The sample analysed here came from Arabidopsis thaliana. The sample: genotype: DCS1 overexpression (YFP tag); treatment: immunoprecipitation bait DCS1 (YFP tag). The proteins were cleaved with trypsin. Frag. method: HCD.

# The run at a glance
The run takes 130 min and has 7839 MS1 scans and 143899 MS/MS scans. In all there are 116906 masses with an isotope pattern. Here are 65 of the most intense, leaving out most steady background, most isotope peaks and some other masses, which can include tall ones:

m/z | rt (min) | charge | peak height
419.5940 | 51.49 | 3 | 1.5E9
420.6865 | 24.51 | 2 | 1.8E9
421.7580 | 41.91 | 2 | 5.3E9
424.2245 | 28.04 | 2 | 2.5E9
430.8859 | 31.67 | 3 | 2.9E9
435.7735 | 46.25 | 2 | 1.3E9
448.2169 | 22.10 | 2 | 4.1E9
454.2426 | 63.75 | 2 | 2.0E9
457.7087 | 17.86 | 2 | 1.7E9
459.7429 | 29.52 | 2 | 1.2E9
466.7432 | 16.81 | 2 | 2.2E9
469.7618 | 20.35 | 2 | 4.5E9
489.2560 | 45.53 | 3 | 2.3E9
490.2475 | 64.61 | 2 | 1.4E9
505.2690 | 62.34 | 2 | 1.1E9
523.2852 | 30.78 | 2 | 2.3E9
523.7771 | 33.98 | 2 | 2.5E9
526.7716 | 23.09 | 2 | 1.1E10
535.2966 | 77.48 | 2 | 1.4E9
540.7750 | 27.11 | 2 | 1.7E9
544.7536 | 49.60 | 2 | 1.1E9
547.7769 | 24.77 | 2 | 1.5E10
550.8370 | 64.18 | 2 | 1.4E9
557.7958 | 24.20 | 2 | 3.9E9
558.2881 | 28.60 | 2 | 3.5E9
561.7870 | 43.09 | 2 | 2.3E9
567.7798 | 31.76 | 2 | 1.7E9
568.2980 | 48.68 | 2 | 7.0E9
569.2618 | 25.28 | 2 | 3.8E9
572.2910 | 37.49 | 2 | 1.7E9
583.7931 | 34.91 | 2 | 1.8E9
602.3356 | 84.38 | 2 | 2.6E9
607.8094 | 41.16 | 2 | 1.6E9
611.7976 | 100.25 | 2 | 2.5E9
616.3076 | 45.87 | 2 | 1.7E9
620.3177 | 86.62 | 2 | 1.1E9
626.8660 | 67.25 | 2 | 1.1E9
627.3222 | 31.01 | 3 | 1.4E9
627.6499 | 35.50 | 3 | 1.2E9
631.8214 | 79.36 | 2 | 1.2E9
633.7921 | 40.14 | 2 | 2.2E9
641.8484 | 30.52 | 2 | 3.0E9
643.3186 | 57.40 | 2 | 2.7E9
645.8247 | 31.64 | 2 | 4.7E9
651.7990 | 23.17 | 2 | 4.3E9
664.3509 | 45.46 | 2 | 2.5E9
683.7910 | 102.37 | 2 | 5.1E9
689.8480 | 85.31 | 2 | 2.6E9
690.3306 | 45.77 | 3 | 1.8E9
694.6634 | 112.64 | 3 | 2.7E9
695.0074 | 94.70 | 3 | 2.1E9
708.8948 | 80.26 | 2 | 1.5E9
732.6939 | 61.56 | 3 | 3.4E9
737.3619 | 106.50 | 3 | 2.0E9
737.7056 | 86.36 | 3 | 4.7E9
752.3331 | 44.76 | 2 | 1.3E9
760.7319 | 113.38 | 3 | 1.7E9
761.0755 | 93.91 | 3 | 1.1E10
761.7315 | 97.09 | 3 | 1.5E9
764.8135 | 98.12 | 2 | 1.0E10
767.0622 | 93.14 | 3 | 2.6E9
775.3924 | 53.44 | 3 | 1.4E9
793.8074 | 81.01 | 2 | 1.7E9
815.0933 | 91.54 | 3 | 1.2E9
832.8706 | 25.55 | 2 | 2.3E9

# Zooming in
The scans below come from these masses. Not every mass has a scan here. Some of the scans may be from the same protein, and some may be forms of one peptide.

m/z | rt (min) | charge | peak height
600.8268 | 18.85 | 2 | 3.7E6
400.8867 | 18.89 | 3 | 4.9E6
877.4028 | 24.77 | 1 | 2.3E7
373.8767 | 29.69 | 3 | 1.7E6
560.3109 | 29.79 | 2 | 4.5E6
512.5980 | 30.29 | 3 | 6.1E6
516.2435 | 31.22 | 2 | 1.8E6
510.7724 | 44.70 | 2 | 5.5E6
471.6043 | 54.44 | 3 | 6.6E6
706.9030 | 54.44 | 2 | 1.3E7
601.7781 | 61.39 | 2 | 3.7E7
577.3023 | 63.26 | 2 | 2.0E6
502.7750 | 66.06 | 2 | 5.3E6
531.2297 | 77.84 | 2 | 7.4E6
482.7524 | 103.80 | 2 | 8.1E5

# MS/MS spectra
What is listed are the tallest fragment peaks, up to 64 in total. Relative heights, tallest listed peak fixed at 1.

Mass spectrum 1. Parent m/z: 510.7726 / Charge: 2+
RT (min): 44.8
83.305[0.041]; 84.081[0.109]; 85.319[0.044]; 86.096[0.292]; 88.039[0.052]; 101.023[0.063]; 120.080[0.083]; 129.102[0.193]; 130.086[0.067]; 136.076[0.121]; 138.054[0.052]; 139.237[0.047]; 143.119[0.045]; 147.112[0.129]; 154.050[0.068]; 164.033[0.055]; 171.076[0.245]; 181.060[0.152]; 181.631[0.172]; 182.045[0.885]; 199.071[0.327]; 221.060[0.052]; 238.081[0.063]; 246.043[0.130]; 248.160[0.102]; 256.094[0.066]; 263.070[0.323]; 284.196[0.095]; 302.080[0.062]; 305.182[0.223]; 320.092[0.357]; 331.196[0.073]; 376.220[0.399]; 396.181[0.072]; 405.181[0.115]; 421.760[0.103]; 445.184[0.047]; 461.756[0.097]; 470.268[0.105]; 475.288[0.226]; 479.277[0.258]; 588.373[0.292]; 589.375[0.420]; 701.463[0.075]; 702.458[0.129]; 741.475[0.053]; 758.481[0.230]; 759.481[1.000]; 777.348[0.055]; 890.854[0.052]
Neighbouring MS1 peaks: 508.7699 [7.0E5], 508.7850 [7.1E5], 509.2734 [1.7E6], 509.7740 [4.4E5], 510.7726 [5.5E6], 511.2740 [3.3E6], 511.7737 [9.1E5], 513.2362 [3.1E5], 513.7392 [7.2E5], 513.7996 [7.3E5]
Proposed peptide: DM[+15.9949]GLLVAGTK - almost certain
Protein: Chaperone protein ClpC1, chloroplastic (CLPC1, Q9FI56) (or a close relative)
Fragment ions: 376.220 = y(4), 320.092 = b(3), 199.071 = b(2)-CH4SO, 263.070 = b(2), 86.096 = L/I immonium, 588.373 = y(6), 758.481 = y(8), 475.288 = y(5), 305.182 = y(3), 129.102 = y(1)-H2O, 147.112 = y(1), 84.081 = K-NH3 immonium, 248.160 = y(2), 284.196 = internal-GLL, 701.463 = y(7), 130.086 = y(1)-NH3, 256.094 = b(3)-CH4SO, 302.080 = b(3)-H2O, 88.039 = a(1)

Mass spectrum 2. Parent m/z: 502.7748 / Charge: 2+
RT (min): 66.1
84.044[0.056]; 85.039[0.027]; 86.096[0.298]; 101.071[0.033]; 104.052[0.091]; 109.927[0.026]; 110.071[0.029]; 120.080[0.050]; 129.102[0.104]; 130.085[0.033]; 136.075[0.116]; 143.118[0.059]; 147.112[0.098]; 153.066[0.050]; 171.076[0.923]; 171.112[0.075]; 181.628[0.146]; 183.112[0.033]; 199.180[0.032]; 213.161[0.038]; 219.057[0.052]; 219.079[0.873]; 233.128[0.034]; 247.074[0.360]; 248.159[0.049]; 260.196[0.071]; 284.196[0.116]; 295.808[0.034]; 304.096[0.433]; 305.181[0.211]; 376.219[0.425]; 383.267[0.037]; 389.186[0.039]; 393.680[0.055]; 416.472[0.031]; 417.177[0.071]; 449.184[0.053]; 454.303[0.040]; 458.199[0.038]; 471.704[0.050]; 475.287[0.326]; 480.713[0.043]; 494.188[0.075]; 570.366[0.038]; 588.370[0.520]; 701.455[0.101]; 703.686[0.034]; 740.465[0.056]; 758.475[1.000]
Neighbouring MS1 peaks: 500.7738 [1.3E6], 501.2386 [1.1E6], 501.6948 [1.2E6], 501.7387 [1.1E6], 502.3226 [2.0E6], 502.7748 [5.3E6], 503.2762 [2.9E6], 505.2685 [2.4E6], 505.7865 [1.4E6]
Compared with scan 1, the neutral mass is about 16.00 Da lighter. Recurring here: that scan's y(1), y(2), y(3), y(4), y(5), y(6), y(7) and y(8). Shifted by that mass: that scan's b(2) to 247.074, b(3) to 304.096.
Proposed peptide: DMGLLVAGTK - almost certain
Protein: Chaperone protein ClpC1, chloroplastic (CLPC1, Q9FI56) (or a close relative)
Fragment ions: 758.475 = y(8), 219.079 = a(2), 588.370 = y(6), 304.096 = b(3), 376.219 = y(4), 247.074 = b(2), 475.287 = y(5), 86.096 = L/I immonium, 305.181 = y(3), 284.196 = internal-GLL, 129.102 = y(1)-H2O, 701.455 = y(7), 147.112 = y(1), 104.052 = M immonium, 171.112 = internal-GL, 417.177 = b(4), 143.118 = internal-GL-CO, 740.465 = y(8)-H2O, 248.159 = y(2), 389.186 = a(4), 213.161 = internal-LV, 383.267 = internal-GLLV, 130.085 = y(1)-NH3

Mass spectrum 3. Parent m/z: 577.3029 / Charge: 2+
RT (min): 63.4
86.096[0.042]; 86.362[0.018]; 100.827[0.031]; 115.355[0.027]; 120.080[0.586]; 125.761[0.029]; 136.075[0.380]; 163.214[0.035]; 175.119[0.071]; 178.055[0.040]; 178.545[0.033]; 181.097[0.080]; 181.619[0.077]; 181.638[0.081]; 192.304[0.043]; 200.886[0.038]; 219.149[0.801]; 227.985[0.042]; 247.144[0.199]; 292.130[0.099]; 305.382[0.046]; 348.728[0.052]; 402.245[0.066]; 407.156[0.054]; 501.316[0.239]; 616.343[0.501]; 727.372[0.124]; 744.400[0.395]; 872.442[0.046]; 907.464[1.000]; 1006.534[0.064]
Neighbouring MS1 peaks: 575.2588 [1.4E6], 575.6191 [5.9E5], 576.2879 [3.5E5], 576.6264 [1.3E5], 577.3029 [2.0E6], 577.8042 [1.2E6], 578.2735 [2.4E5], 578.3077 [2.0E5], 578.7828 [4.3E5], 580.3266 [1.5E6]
Proposed peptide: FVYQDVNLR - almost certain
Protein: Small ribosomal subunit protein uS3m (RPS3, Q95749)
Fragment ions: 907.464 = y(7), 219.149 = a(2), 120.080 = F immonium, 616.343 = y(5), 744.400 = y(6), 136.075 = Y immonium, 501.316 = y(4), 247.144 = b(2), 727.372 = y(6)-NH3, 292.130 = internal-YQ, 175.119 = y(1), 402.245 = y(3), 1006.534 = y(8), 407.156 = internal-YQD, 86.096 = L/I immonium

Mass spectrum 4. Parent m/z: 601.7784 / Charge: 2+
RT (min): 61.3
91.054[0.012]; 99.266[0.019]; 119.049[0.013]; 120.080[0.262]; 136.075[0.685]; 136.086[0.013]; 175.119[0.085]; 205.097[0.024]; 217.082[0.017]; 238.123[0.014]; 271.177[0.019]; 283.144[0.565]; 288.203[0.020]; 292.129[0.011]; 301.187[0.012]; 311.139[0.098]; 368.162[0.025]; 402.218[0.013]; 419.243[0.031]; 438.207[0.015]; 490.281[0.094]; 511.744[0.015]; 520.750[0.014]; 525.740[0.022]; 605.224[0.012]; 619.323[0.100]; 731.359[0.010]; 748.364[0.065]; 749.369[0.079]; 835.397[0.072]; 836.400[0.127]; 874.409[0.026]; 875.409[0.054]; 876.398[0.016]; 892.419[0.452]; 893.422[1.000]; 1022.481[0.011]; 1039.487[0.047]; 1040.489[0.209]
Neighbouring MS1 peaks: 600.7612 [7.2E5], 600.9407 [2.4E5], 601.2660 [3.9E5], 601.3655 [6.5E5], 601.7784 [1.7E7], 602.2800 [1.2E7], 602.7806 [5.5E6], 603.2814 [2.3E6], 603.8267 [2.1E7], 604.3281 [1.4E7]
Proposed peptide: YFGSEEAMIR - almost certain
Protein: Chaperone protein ClpC1, chloroplastic (CLPC1, Q9FI56) (or a close relative)
Fragment ions: 136.075 = Y immonium, 283.144 = a(2), 892.419 = y(8), 120.080 = F immonium, 619.323 = y(5), 311.139 = b(2), 490.281 = y(4), 175.119 = y(1), 835.397 = y(7), 748.364 = y(6), 1039.487 = y(9), 419.243 = y(3), 874.409 = y(8)-H2O, 368.162 = b(3), 205.097 = internal-FG, 288.203 = y(2), 271.177 = y(2)-NH3, 217.082 = internal-SE, 402.218 = y(3)-NH3, 292.129 = internal-FGS

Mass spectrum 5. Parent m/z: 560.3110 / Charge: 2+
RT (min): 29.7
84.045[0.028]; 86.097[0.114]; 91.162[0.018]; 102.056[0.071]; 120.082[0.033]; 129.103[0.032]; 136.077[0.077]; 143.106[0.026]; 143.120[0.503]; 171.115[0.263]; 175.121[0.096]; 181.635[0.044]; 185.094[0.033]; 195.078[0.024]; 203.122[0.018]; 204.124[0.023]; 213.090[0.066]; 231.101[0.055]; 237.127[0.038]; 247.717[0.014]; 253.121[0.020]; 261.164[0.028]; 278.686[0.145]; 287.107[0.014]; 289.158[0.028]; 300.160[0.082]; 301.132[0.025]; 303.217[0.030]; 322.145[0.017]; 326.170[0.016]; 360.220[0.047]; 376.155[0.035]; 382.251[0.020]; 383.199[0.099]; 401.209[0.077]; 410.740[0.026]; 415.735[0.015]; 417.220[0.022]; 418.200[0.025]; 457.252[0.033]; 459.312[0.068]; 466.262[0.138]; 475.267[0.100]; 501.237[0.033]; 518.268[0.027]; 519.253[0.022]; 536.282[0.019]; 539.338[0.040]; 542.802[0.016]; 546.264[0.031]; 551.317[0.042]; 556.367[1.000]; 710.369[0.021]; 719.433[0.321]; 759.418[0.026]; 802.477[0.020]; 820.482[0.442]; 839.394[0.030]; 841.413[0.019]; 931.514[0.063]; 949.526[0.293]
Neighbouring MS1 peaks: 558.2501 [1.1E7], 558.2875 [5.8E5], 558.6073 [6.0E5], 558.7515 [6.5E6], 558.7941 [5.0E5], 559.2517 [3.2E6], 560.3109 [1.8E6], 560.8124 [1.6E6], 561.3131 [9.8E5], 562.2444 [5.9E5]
Proposed peptide: GLETYPGVKR - almost certain
Protein: Adenosylhomocysteinase 1 (SAHH1, O23255) (or a close relative)
Fragment ions: 556.367 = y(5), 143.120 = a(2), 820.482 = y(7), 719.433 = y(6), 949.526 = y(8), 171.115 = b(2), 278.686 = y(5)(2+), 466.262 = y(8)-H2O(2+), 86.097 = L/I immonium, 475.267 = y(8)(2+), 383.199 = b(4)-H2O, 175.121 = y(1), 300.160 = b(3), 401.209 = b(4), 136.077 = Y immonium, 102.056 = E immonium, 459.312 = y(4), 213.090 = internal-ET-H2O, 931.514 = y(8)-H2O, 231.101 = internal-ET, 360.220 = y(6)(2+), 551.317 = precursor-H2O(2+), 539.338 = y(5)-NH3, 546.264 = b(5)-H2O, 303.217 = y(2), 84.045 = E-H2O immonium, 410.740 = y(7)(2+), 417.220 = internal-YPGV, 802.477 = y(7)-H2O, 382.251 = internal-PGVK

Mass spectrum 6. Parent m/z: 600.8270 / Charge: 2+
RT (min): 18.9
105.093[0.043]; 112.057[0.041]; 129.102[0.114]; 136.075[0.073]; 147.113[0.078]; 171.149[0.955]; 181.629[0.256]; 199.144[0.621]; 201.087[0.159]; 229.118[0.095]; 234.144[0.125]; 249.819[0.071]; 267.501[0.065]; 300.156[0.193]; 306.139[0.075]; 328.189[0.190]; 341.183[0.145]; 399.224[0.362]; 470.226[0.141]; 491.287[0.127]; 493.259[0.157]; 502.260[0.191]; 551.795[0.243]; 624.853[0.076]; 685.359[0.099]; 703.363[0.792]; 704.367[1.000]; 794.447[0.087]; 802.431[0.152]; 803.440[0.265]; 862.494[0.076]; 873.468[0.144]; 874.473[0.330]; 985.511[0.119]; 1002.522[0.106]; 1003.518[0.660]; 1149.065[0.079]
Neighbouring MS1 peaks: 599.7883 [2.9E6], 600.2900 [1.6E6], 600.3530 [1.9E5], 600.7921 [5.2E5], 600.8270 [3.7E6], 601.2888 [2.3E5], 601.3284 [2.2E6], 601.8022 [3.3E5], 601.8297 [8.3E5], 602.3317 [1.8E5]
Proposed peptide: VVEAVPDKESK - almost certain
Protein: Rhodanese-like domain-containing protein 10 (STR10, Q9SR92)
Fragment ions: 171.149 = a(2), 703.363 = y(6), 199.144 = b(2), 399.224 = b(4), 300.156 = internal-VEA, 328.189 = b(3), 201.087 = internal-EA, 802.431 = y(7), 341.183 = internal-PDK, 873.468 = y(8), 470.226 = internal-PDKE, 491.287 = y(4), 234.144 = y(2), 129.102 = y(1)-H2O, 229.118 = internal-VE, 147.113 = y(1)

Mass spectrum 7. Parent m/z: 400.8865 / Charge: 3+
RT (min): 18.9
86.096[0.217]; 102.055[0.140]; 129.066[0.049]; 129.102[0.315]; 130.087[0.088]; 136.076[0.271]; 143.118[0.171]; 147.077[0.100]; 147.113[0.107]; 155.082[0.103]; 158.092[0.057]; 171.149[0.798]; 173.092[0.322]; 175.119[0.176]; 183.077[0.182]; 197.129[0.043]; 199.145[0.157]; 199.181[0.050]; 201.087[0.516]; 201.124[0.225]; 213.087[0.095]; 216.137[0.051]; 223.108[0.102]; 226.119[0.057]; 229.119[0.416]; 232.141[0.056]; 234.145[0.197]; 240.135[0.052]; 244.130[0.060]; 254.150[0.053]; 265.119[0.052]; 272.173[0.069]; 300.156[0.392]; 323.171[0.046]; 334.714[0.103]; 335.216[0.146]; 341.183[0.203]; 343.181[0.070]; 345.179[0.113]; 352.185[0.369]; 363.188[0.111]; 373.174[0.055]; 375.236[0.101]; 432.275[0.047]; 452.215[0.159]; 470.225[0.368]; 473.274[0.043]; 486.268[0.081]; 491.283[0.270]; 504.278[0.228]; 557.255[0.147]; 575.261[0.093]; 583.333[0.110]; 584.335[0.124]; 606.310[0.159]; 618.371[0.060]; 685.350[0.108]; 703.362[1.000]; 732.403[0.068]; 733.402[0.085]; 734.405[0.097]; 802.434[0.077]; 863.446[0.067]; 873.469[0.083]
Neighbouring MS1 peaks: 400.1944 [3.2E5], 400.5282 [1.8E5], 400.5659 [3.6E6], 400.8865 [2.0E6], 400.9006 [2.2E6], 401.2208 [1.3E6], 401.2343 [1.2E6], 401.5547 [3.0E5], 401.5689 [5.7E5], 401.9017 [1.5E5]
The same neutral mass as scan 6, at another charge and at about the same time. Shared peaks include that scan's b(2), y(1), y(2), y(4), y(6), y(7) and y(8).
Proposed peptide: VVEAVPDKESK - almost certain
Protein: Rhodanese-like domain-containing protein 10 (STR10, Q9SR92)
Fragment ions: 703.362 = y(6), 171.149 = a(2), 300.156 = internal-VEA, 352.185 = y(6)(2+), 470.225 = internal-PDKE, 173.092 = y(3)-H2O(2+), 129.102 = y(1)-H2O, 491.283 = y(4), 341.183 = internal-PDK, 234.145 = y(2), 606.310 = y(5), 199.145 = b(2), 557.255 = internal-PDKES, 102.055 = E immonium, 345.179 = y(3)-H2O, 363.188 = y(3), 685.350 = y(6)-H2O, 147.113 = y(1), 130.087 = y(1)-NH3, 873.469 = y(8), 802.434 = y(7), 343.181 = y(6)-H2O(2+), 373.174 = internal-DKE, 216.137 = y(2)-H2O, 473.274 = y(4)-H2O

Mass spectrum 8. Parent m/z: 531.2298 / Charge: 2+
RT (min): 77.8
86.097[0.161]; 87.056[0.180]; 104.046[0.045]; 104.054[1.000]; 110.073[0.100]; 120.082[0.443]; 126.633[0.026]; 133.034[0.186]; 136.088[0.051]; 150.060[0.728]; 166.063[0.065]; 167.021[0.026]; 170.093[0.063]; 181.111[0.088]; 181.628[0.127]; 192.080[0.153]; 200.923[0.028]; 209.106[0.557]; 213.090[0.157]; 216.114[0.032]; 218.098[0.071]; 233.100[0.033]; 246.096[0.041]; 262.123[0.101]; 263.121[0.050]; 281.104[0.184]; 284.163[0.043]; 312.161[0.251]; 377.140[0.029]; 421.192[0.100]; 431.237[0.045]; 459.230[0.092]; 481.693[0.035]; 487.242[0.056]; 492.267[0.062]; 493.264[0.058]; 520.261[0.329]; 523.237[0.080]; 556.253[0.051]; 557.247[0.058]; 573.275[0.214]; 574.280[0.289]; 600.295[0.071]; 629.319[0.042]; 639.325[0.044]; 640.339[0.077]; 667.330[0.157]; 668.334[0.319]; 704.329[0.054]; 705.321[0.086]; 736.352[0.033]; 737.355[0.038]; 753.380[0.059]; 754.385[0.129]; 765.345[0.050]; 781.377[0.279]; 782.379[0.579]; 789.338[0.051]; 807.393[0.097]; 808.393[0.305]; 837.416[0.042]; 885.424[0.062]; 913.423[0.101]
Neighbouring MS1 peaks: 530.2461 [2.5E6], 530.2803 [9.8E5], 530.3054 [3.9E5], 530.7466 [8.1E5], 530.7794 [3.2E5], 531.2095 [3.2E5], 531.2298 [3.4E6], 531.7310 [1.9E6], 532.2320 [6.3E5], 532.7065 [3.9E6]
Proposed peptide: AHPDVFNMM - almost certain
Protein: Chaperone protein ClpC1, chloroplastic (CLPC1, Q9FI56) (or a close relative)
Fragment ions: 104.054 = M immonium, 150.060 = y(1), 209.106 = b(2), 120.082 = F immonium, 520.261 = b(5), 781.377 = b(7), 312.161 = internal-PDV, 573.275 = internal-PDVFN, 281.104 = y(2), 87.056 = N immonium, 667.330 = b(6), 213.090 = internal-PD, 262.123 = internal-FN, 421.192 = b(4), 110.073 = H immonium, 459.230 = internal-PDVF, 181.111 = a(2), 218.098 = internal-NM-CO, 492.267 = a(5), 753.380 = a(7), 246.096 = internal-NM, 377.140 = y(3)-H2O

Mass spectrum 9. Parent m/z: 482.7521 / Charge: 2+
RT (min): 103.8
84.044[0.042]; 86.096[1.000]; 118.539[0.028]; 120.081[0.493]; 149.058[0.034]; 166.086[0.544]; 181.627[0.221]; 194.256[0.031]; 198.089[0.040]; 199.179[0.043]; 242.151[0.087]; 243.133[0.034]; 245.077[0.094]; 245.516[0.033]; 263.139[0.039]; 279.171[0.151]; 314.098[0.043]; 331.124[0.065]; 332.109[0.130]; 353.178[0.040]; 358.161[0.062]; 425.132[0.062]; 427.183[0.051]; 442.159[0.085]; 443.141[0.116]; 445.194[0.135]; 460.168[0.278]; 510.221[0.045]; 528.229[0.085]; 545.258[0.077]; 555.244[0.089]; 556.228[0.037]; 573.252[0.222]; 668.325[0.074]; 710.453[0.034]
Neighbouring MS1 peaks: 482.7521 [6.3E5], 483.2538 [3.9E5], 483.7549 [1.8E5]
Proposed peptide: QSDEIILF - almost certain
Protein: Chaperone protein ClpC1, chloroplastic (CLPC1, Q9FI56) (or a close relative)
Fragment ions: 86.096 = L/I immonium, 166.086 = y(1), 120.081 = F immonium, 460.168 = b(4), 573.252 = b(5), 279.171 = y(2), 445.194 = internal-SDEI, 332.109 = internal-SDE, 443.141 = b(4)-NH3, 245.077 = internal-DE, 555.244 = b(5)-H2O, 442.159 = b(4)-H2O, 545.258 = a(5), 668.325 = b(6)-H2O, 331.124 = b(3), 358.161 = internal-DEI, 314.098 = b(3)-NH3, 84.044 = E-H2O immonium, 198.089 = b(2)-H2O, 556.228 = b(5)-NH3, 243.133 = internal-EI

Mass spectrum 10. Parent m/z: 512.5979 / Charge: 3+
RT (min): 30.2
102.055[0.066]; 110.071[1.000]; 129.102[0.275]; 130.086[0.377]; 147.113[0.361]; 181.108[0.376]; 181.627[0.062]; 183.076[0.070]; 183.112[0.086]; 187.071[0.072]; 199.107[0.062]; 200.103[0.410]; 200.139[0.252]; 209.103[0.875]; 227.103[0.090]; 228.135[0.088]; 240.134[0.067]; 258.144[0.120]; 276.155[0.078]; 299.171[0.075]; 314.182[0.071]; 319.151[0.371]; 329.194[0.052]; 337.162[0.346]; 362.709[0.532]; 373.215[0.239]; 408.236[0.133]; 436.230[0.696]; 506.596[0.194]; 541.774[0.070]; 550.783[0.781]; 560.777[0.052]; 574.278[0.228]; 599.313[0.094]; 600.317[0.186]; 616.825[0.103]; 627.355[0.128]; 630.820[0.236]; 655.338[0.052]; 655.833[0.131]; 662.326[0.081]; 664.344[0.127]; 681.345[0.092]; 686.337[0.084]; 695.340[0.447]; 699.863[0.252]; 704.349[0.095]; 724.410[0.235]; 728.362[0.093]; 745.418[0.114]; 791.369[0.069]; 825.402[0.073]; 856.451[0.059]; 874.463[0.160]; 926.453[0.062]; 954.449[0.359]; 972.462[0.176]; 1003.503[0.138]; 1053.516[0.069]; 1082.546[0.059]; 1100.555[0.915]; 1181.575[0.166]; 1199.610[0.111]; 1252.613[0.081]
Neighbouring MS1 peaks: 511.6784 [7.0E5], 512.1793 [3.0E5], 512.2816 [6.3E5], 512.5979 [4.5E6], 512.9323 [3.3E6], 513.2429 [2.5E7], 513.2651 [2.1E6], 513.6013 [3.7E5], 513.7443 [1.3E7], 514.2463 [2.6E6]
Proposed peptide: HAQVPEEARELEK - almost certain
Protein: Chaperone protein ClpC1, chloroplastic (CLPC1, Q9FI56)
Fragment ions: 110.071 = H immonium, 1100.555 = y(9), 209.103 = b(2), 550.783 = y(9)(2+), 436.230 = b(4), 695.340 = b(12)(2+), 200.103 = internal-AQ, 130.086 = y(1)-NH3, 181.108 = a(2), 319.151 = b(3)-H2O, 147.113 = y(1), 337.162 = b(3), 129.102 = y(1)-H2O, 200.139 = internal-QV-CO, 699.863 = y(12)(2+), 373.215 = y(6)(2+), 630.820 = b(11)(2+), 574.278 = b(10)(2+), 506.596 = precursor-H2O(3+), 600.317 = y(10)(2+), 874.463 = y(7), 1003.503 = y(8), 408.236 = a(4), 655.833 = y(11)-NH3(2+), 664.344 = y(11)(2+), 258.144 = y(2)-H2O, 745.418 = y(6), 227.103 = internal-PE, 228.135 = internal-QV, 686.337 = b(12)-H2O(2+), 662.326 = b(6), 276.155 = y(2), 299.171 = internal-AQV, 541.774 = y(9)-H2O(2+), 791.369 = b(7), 102.055 = E immonium, 199.107 = internal-PE-CO, 856.451 = y(7)-H2O, 1082.546 = y(9)-H2O, 655.338 = y(11)-H2O(2+)

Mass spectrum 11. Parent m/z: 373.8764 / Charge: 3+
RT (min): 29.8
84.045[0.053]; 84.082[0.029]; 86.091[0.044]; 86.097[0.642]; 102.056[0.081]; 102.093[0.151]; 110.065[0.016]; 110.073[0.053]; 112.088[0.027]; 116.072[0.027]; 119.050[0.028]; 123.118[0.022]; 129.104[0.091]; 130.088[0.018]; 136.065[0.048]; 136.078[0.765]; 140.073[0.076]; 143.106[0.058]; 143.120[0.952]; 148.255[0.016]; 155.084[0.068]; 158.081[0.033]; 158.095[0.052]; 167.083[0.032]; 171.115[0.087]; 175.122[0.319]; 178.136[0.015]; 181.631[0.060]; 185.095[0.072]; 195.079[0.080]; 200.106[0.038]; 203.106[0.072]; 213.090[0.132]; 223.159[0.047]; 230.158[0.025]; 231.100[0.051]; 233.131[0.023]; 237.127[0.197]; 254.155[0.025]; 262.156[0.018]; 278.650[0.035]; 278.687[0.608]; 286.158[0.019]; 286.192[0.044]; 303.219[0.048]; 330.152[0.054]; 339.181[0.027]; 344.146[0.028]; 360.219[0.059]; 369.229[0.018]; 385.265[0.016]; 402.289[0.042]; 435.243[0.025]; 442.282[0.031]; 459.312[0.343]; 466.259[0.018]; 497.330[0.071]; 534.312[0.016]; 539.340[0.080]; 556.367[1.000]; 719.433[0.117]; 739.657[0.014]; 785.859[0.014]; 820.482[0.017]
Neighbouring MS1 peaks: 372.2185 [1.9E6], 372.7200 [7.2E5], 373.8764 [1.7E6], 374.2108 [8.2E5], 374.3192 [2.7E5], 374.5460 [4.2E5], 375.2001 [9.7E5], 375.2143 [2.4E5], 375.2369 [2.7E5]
Same neutral mass as scan 5, in a different charge state and at about the same time. The peaks in common include that scan's y(1), y(2), y(4), y(5), y(5)(2+), y(6), y(6)(2+) and y(7).
Proposed peptide: GLETYPGVKR - almost certain
Protein: Adenosylhomocysteinase 1 (SAHH1, O23255) (or a close relative)
Fragment ions: 556.367 = y(5), 143.120 = a(2), 136.078 = Y immonium, 86.097 = L/I immonium, 278.687 = y(5)(2+), 459.312 = y(4), 175.122 = y(1), 213.090 = internal-ET-H2O, 719.433 = y(6), 171.115 = b(2), 102.056 = E immonium, 539.340 = y(5)-NH3, 203.106 = internal-ET-CO, 155.084 = internal-PG, 360.219 = y(6)(2+), 84.045 = E-H2O immonium, 158.095 = y(1)-NH3, 231.100 = internal-ET, 303.219 = y(2), 286.192 = y(2)-NH3, 402.289 = y(3), 442.282 = y(4)-NH3, 84.082 = K-NH3 immonium, 112.088 = R-NH3 immonium, 254.155 = internal-PGV, 230.158 = y(4)(2+), 466.259 = y(8)-H2O(2+), 820.482 = y(7), 385.265 = y(3)-NH3

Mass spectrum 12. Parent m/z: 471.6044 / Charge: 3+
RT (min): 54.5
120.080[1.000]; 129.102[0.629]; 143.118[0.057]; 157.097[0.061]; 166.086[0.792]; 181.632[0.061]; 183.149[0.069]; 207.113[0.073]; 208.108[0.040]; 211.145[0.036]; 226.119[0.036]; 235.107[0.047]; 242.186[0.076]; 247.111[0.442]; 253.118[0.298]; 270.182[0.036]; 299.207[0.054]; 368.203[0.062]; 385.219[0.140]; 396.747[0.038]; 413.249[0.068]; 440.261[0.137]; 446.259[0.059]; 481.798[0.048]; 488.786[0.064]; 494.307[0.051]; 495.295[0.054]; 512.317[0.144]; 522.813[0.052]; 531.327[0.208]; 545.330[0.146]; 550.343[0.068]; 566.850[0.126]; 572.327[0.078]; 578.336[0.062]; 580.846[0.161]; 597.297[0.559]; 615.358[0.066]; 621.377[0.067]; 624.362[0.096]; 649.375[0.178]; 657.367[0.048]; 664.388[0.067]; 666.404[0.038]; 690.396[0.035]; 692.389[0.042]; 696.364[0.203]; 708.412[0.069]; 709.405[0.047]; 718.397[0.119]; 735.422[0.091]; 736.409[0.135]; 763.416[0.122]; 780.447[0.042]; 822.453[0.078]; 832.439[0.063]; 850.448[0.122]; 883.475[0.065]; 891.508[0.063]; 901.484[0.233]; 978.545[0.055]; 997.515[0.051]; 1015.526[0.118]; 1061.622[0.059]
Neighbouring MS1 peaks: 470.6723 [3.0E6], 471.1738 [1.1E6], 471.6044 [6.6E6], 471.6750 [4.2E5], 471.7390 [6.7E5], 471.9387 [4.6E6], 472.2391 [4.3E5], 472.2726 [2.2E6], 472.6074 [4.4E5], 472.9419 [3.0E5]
Proposed peptide: VGLKNPNRPIASF - almost certain
Protein: Chaperone protein ClpC1, chloroplastic (CLPC1, Q9FI56) (or a close relative)
Fragment ions: 120.080 = F immonium, 166.086 = y(1), 129.102 = a(2), 253.118 = y(2), 901.484 = y(8), 649.375 = internal-PNRPIA, 580.846 = b(11)(2+), 545.330 = b(10)(2+), 512.317 = b(5), 440.261 = b(8)(2+), 1015.526 = y(9), 624.362 = b(12)(2+), 242.186 = a(3), 183.149 = internal-PI-CO, 413.249 = internal-GLKN, 615.358 = b(12)-H2O(2+), 883.475 = y(8)-H2O, 488.786 = b(9)(2+), 578.336 = internal-PNRPI, 368.203 = internal-PNR, 157.097 = b(2), 495.295 = b(5)-NH3, 299.207 = internal-GLK, 997.515 = y(9)-H2O, 494.307 = b(5)-H2O, 657.367 = y(12)(2+), 235.107 = y(2)-H2O, 270.182 = b(3), 211.145 = internal-PI, 690.396 = y(6)

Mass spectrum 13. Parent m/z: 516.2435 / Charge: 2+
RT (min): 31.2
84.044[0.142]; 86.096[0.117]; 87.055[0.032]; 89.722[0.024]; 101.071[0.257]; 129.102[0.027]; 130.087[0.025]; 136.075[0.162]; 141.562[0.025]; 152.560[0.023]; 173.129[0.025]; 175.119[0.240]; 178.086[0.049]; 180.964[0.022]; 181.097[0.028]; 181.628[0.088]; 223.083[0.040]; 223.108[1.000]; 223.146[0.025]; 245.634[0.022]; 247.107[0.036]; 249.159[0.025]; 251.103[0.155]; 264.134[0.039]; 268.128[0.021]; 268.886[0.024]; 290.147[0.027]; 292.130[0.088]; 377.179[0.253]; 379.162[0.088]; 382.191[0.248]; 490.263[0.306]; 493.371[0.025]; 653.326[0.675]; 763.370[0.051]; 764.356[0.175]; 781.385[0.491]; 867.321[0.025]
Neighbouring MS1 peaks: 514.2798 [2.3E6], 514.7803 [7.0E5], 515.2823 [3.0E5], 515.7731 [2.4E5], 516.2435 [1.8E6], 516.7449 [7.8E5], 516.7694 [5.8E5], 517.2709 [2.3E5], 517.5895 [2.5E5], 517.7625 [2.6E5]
Proposed peptide: SYQYISDR - almost certain
Protein: Chaperone protein ClpC1, chloroplastic (CLPC1, Q9FI56)
Fragment ions: 223.108 = a(2), 653.326 = y(5), 781.385 = y(6), 490.263 = y(4), 101.071 = Q immonium, 377.179 = y(3), 382.191 = y(6)-H2O(2+), 175.119 = y(1), 764.356 = y(6)-NH3, 136.075 = Y immonium, 251.103 = b(2), 84.044 = Q-NH3 immonium, 86.096 = L/I immonium, 379.162 = b(3), 292.130 = internal-YQ, 763.370 = y(6)-H2O, 264.134 = internal-YQ-CO, 290.147 = y(2), 245.634 = y(4)(2+)

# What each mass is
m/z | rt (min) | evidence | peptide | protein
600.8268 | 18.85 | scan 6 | VVEAVPDKESK | STR10
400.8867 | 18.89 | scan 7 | VVEAVPDKESK | STR10
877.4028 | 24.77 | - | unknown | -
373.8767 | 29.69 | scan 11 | GLETYPGVKR | SAHH1 (or a close relative)
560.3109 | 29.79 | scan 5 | GLETYPGVKR | SAHH1 (or a close relative)
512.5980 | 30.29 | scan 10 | HAQVPEEARELEK | CLPC1
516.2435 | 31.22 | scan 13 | SYQYISDR | CLPC1
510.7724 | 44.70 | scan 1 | DM[+15.9949]GLLVAGTK | CLPC1 (or a close relative)
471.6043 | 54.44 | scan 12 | VGLKNPNRPIASF | CLPC1 (or a close relative)
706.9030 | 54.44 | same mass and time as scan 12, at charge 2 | VGLKNPNRPIASF | CLPC1 (or a close relative)
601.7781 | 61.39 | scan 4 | YFGSEEAMIR | CLPC1 (or a close relative)
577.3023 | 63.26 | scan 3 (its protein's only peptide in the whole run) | FVYQDVNLR | RPS3 (rests on one peptide)
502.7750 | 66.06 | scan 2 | DMGLLVAGTK | CLPC1 (or a close relative)
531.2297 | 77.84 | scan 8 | AHPDVFNMM | CLPC1 (or a close relative)
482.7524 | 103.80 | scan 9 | QSDEIILF | CLPC1 (or a close relative)

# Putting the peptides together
- Scans 1, 2, 4, 8, 9, 10, 12 and 13: 7 peptides of Chaperone protein ClpC1, chloroplastic (CLPC1, Q9FI56). These scans cover residues 337-346, 364-371, 472-479, 500-512, 629-641, 662-671 and 722-730 of its 929 residues. 5 of the peptides could also come from a close relative.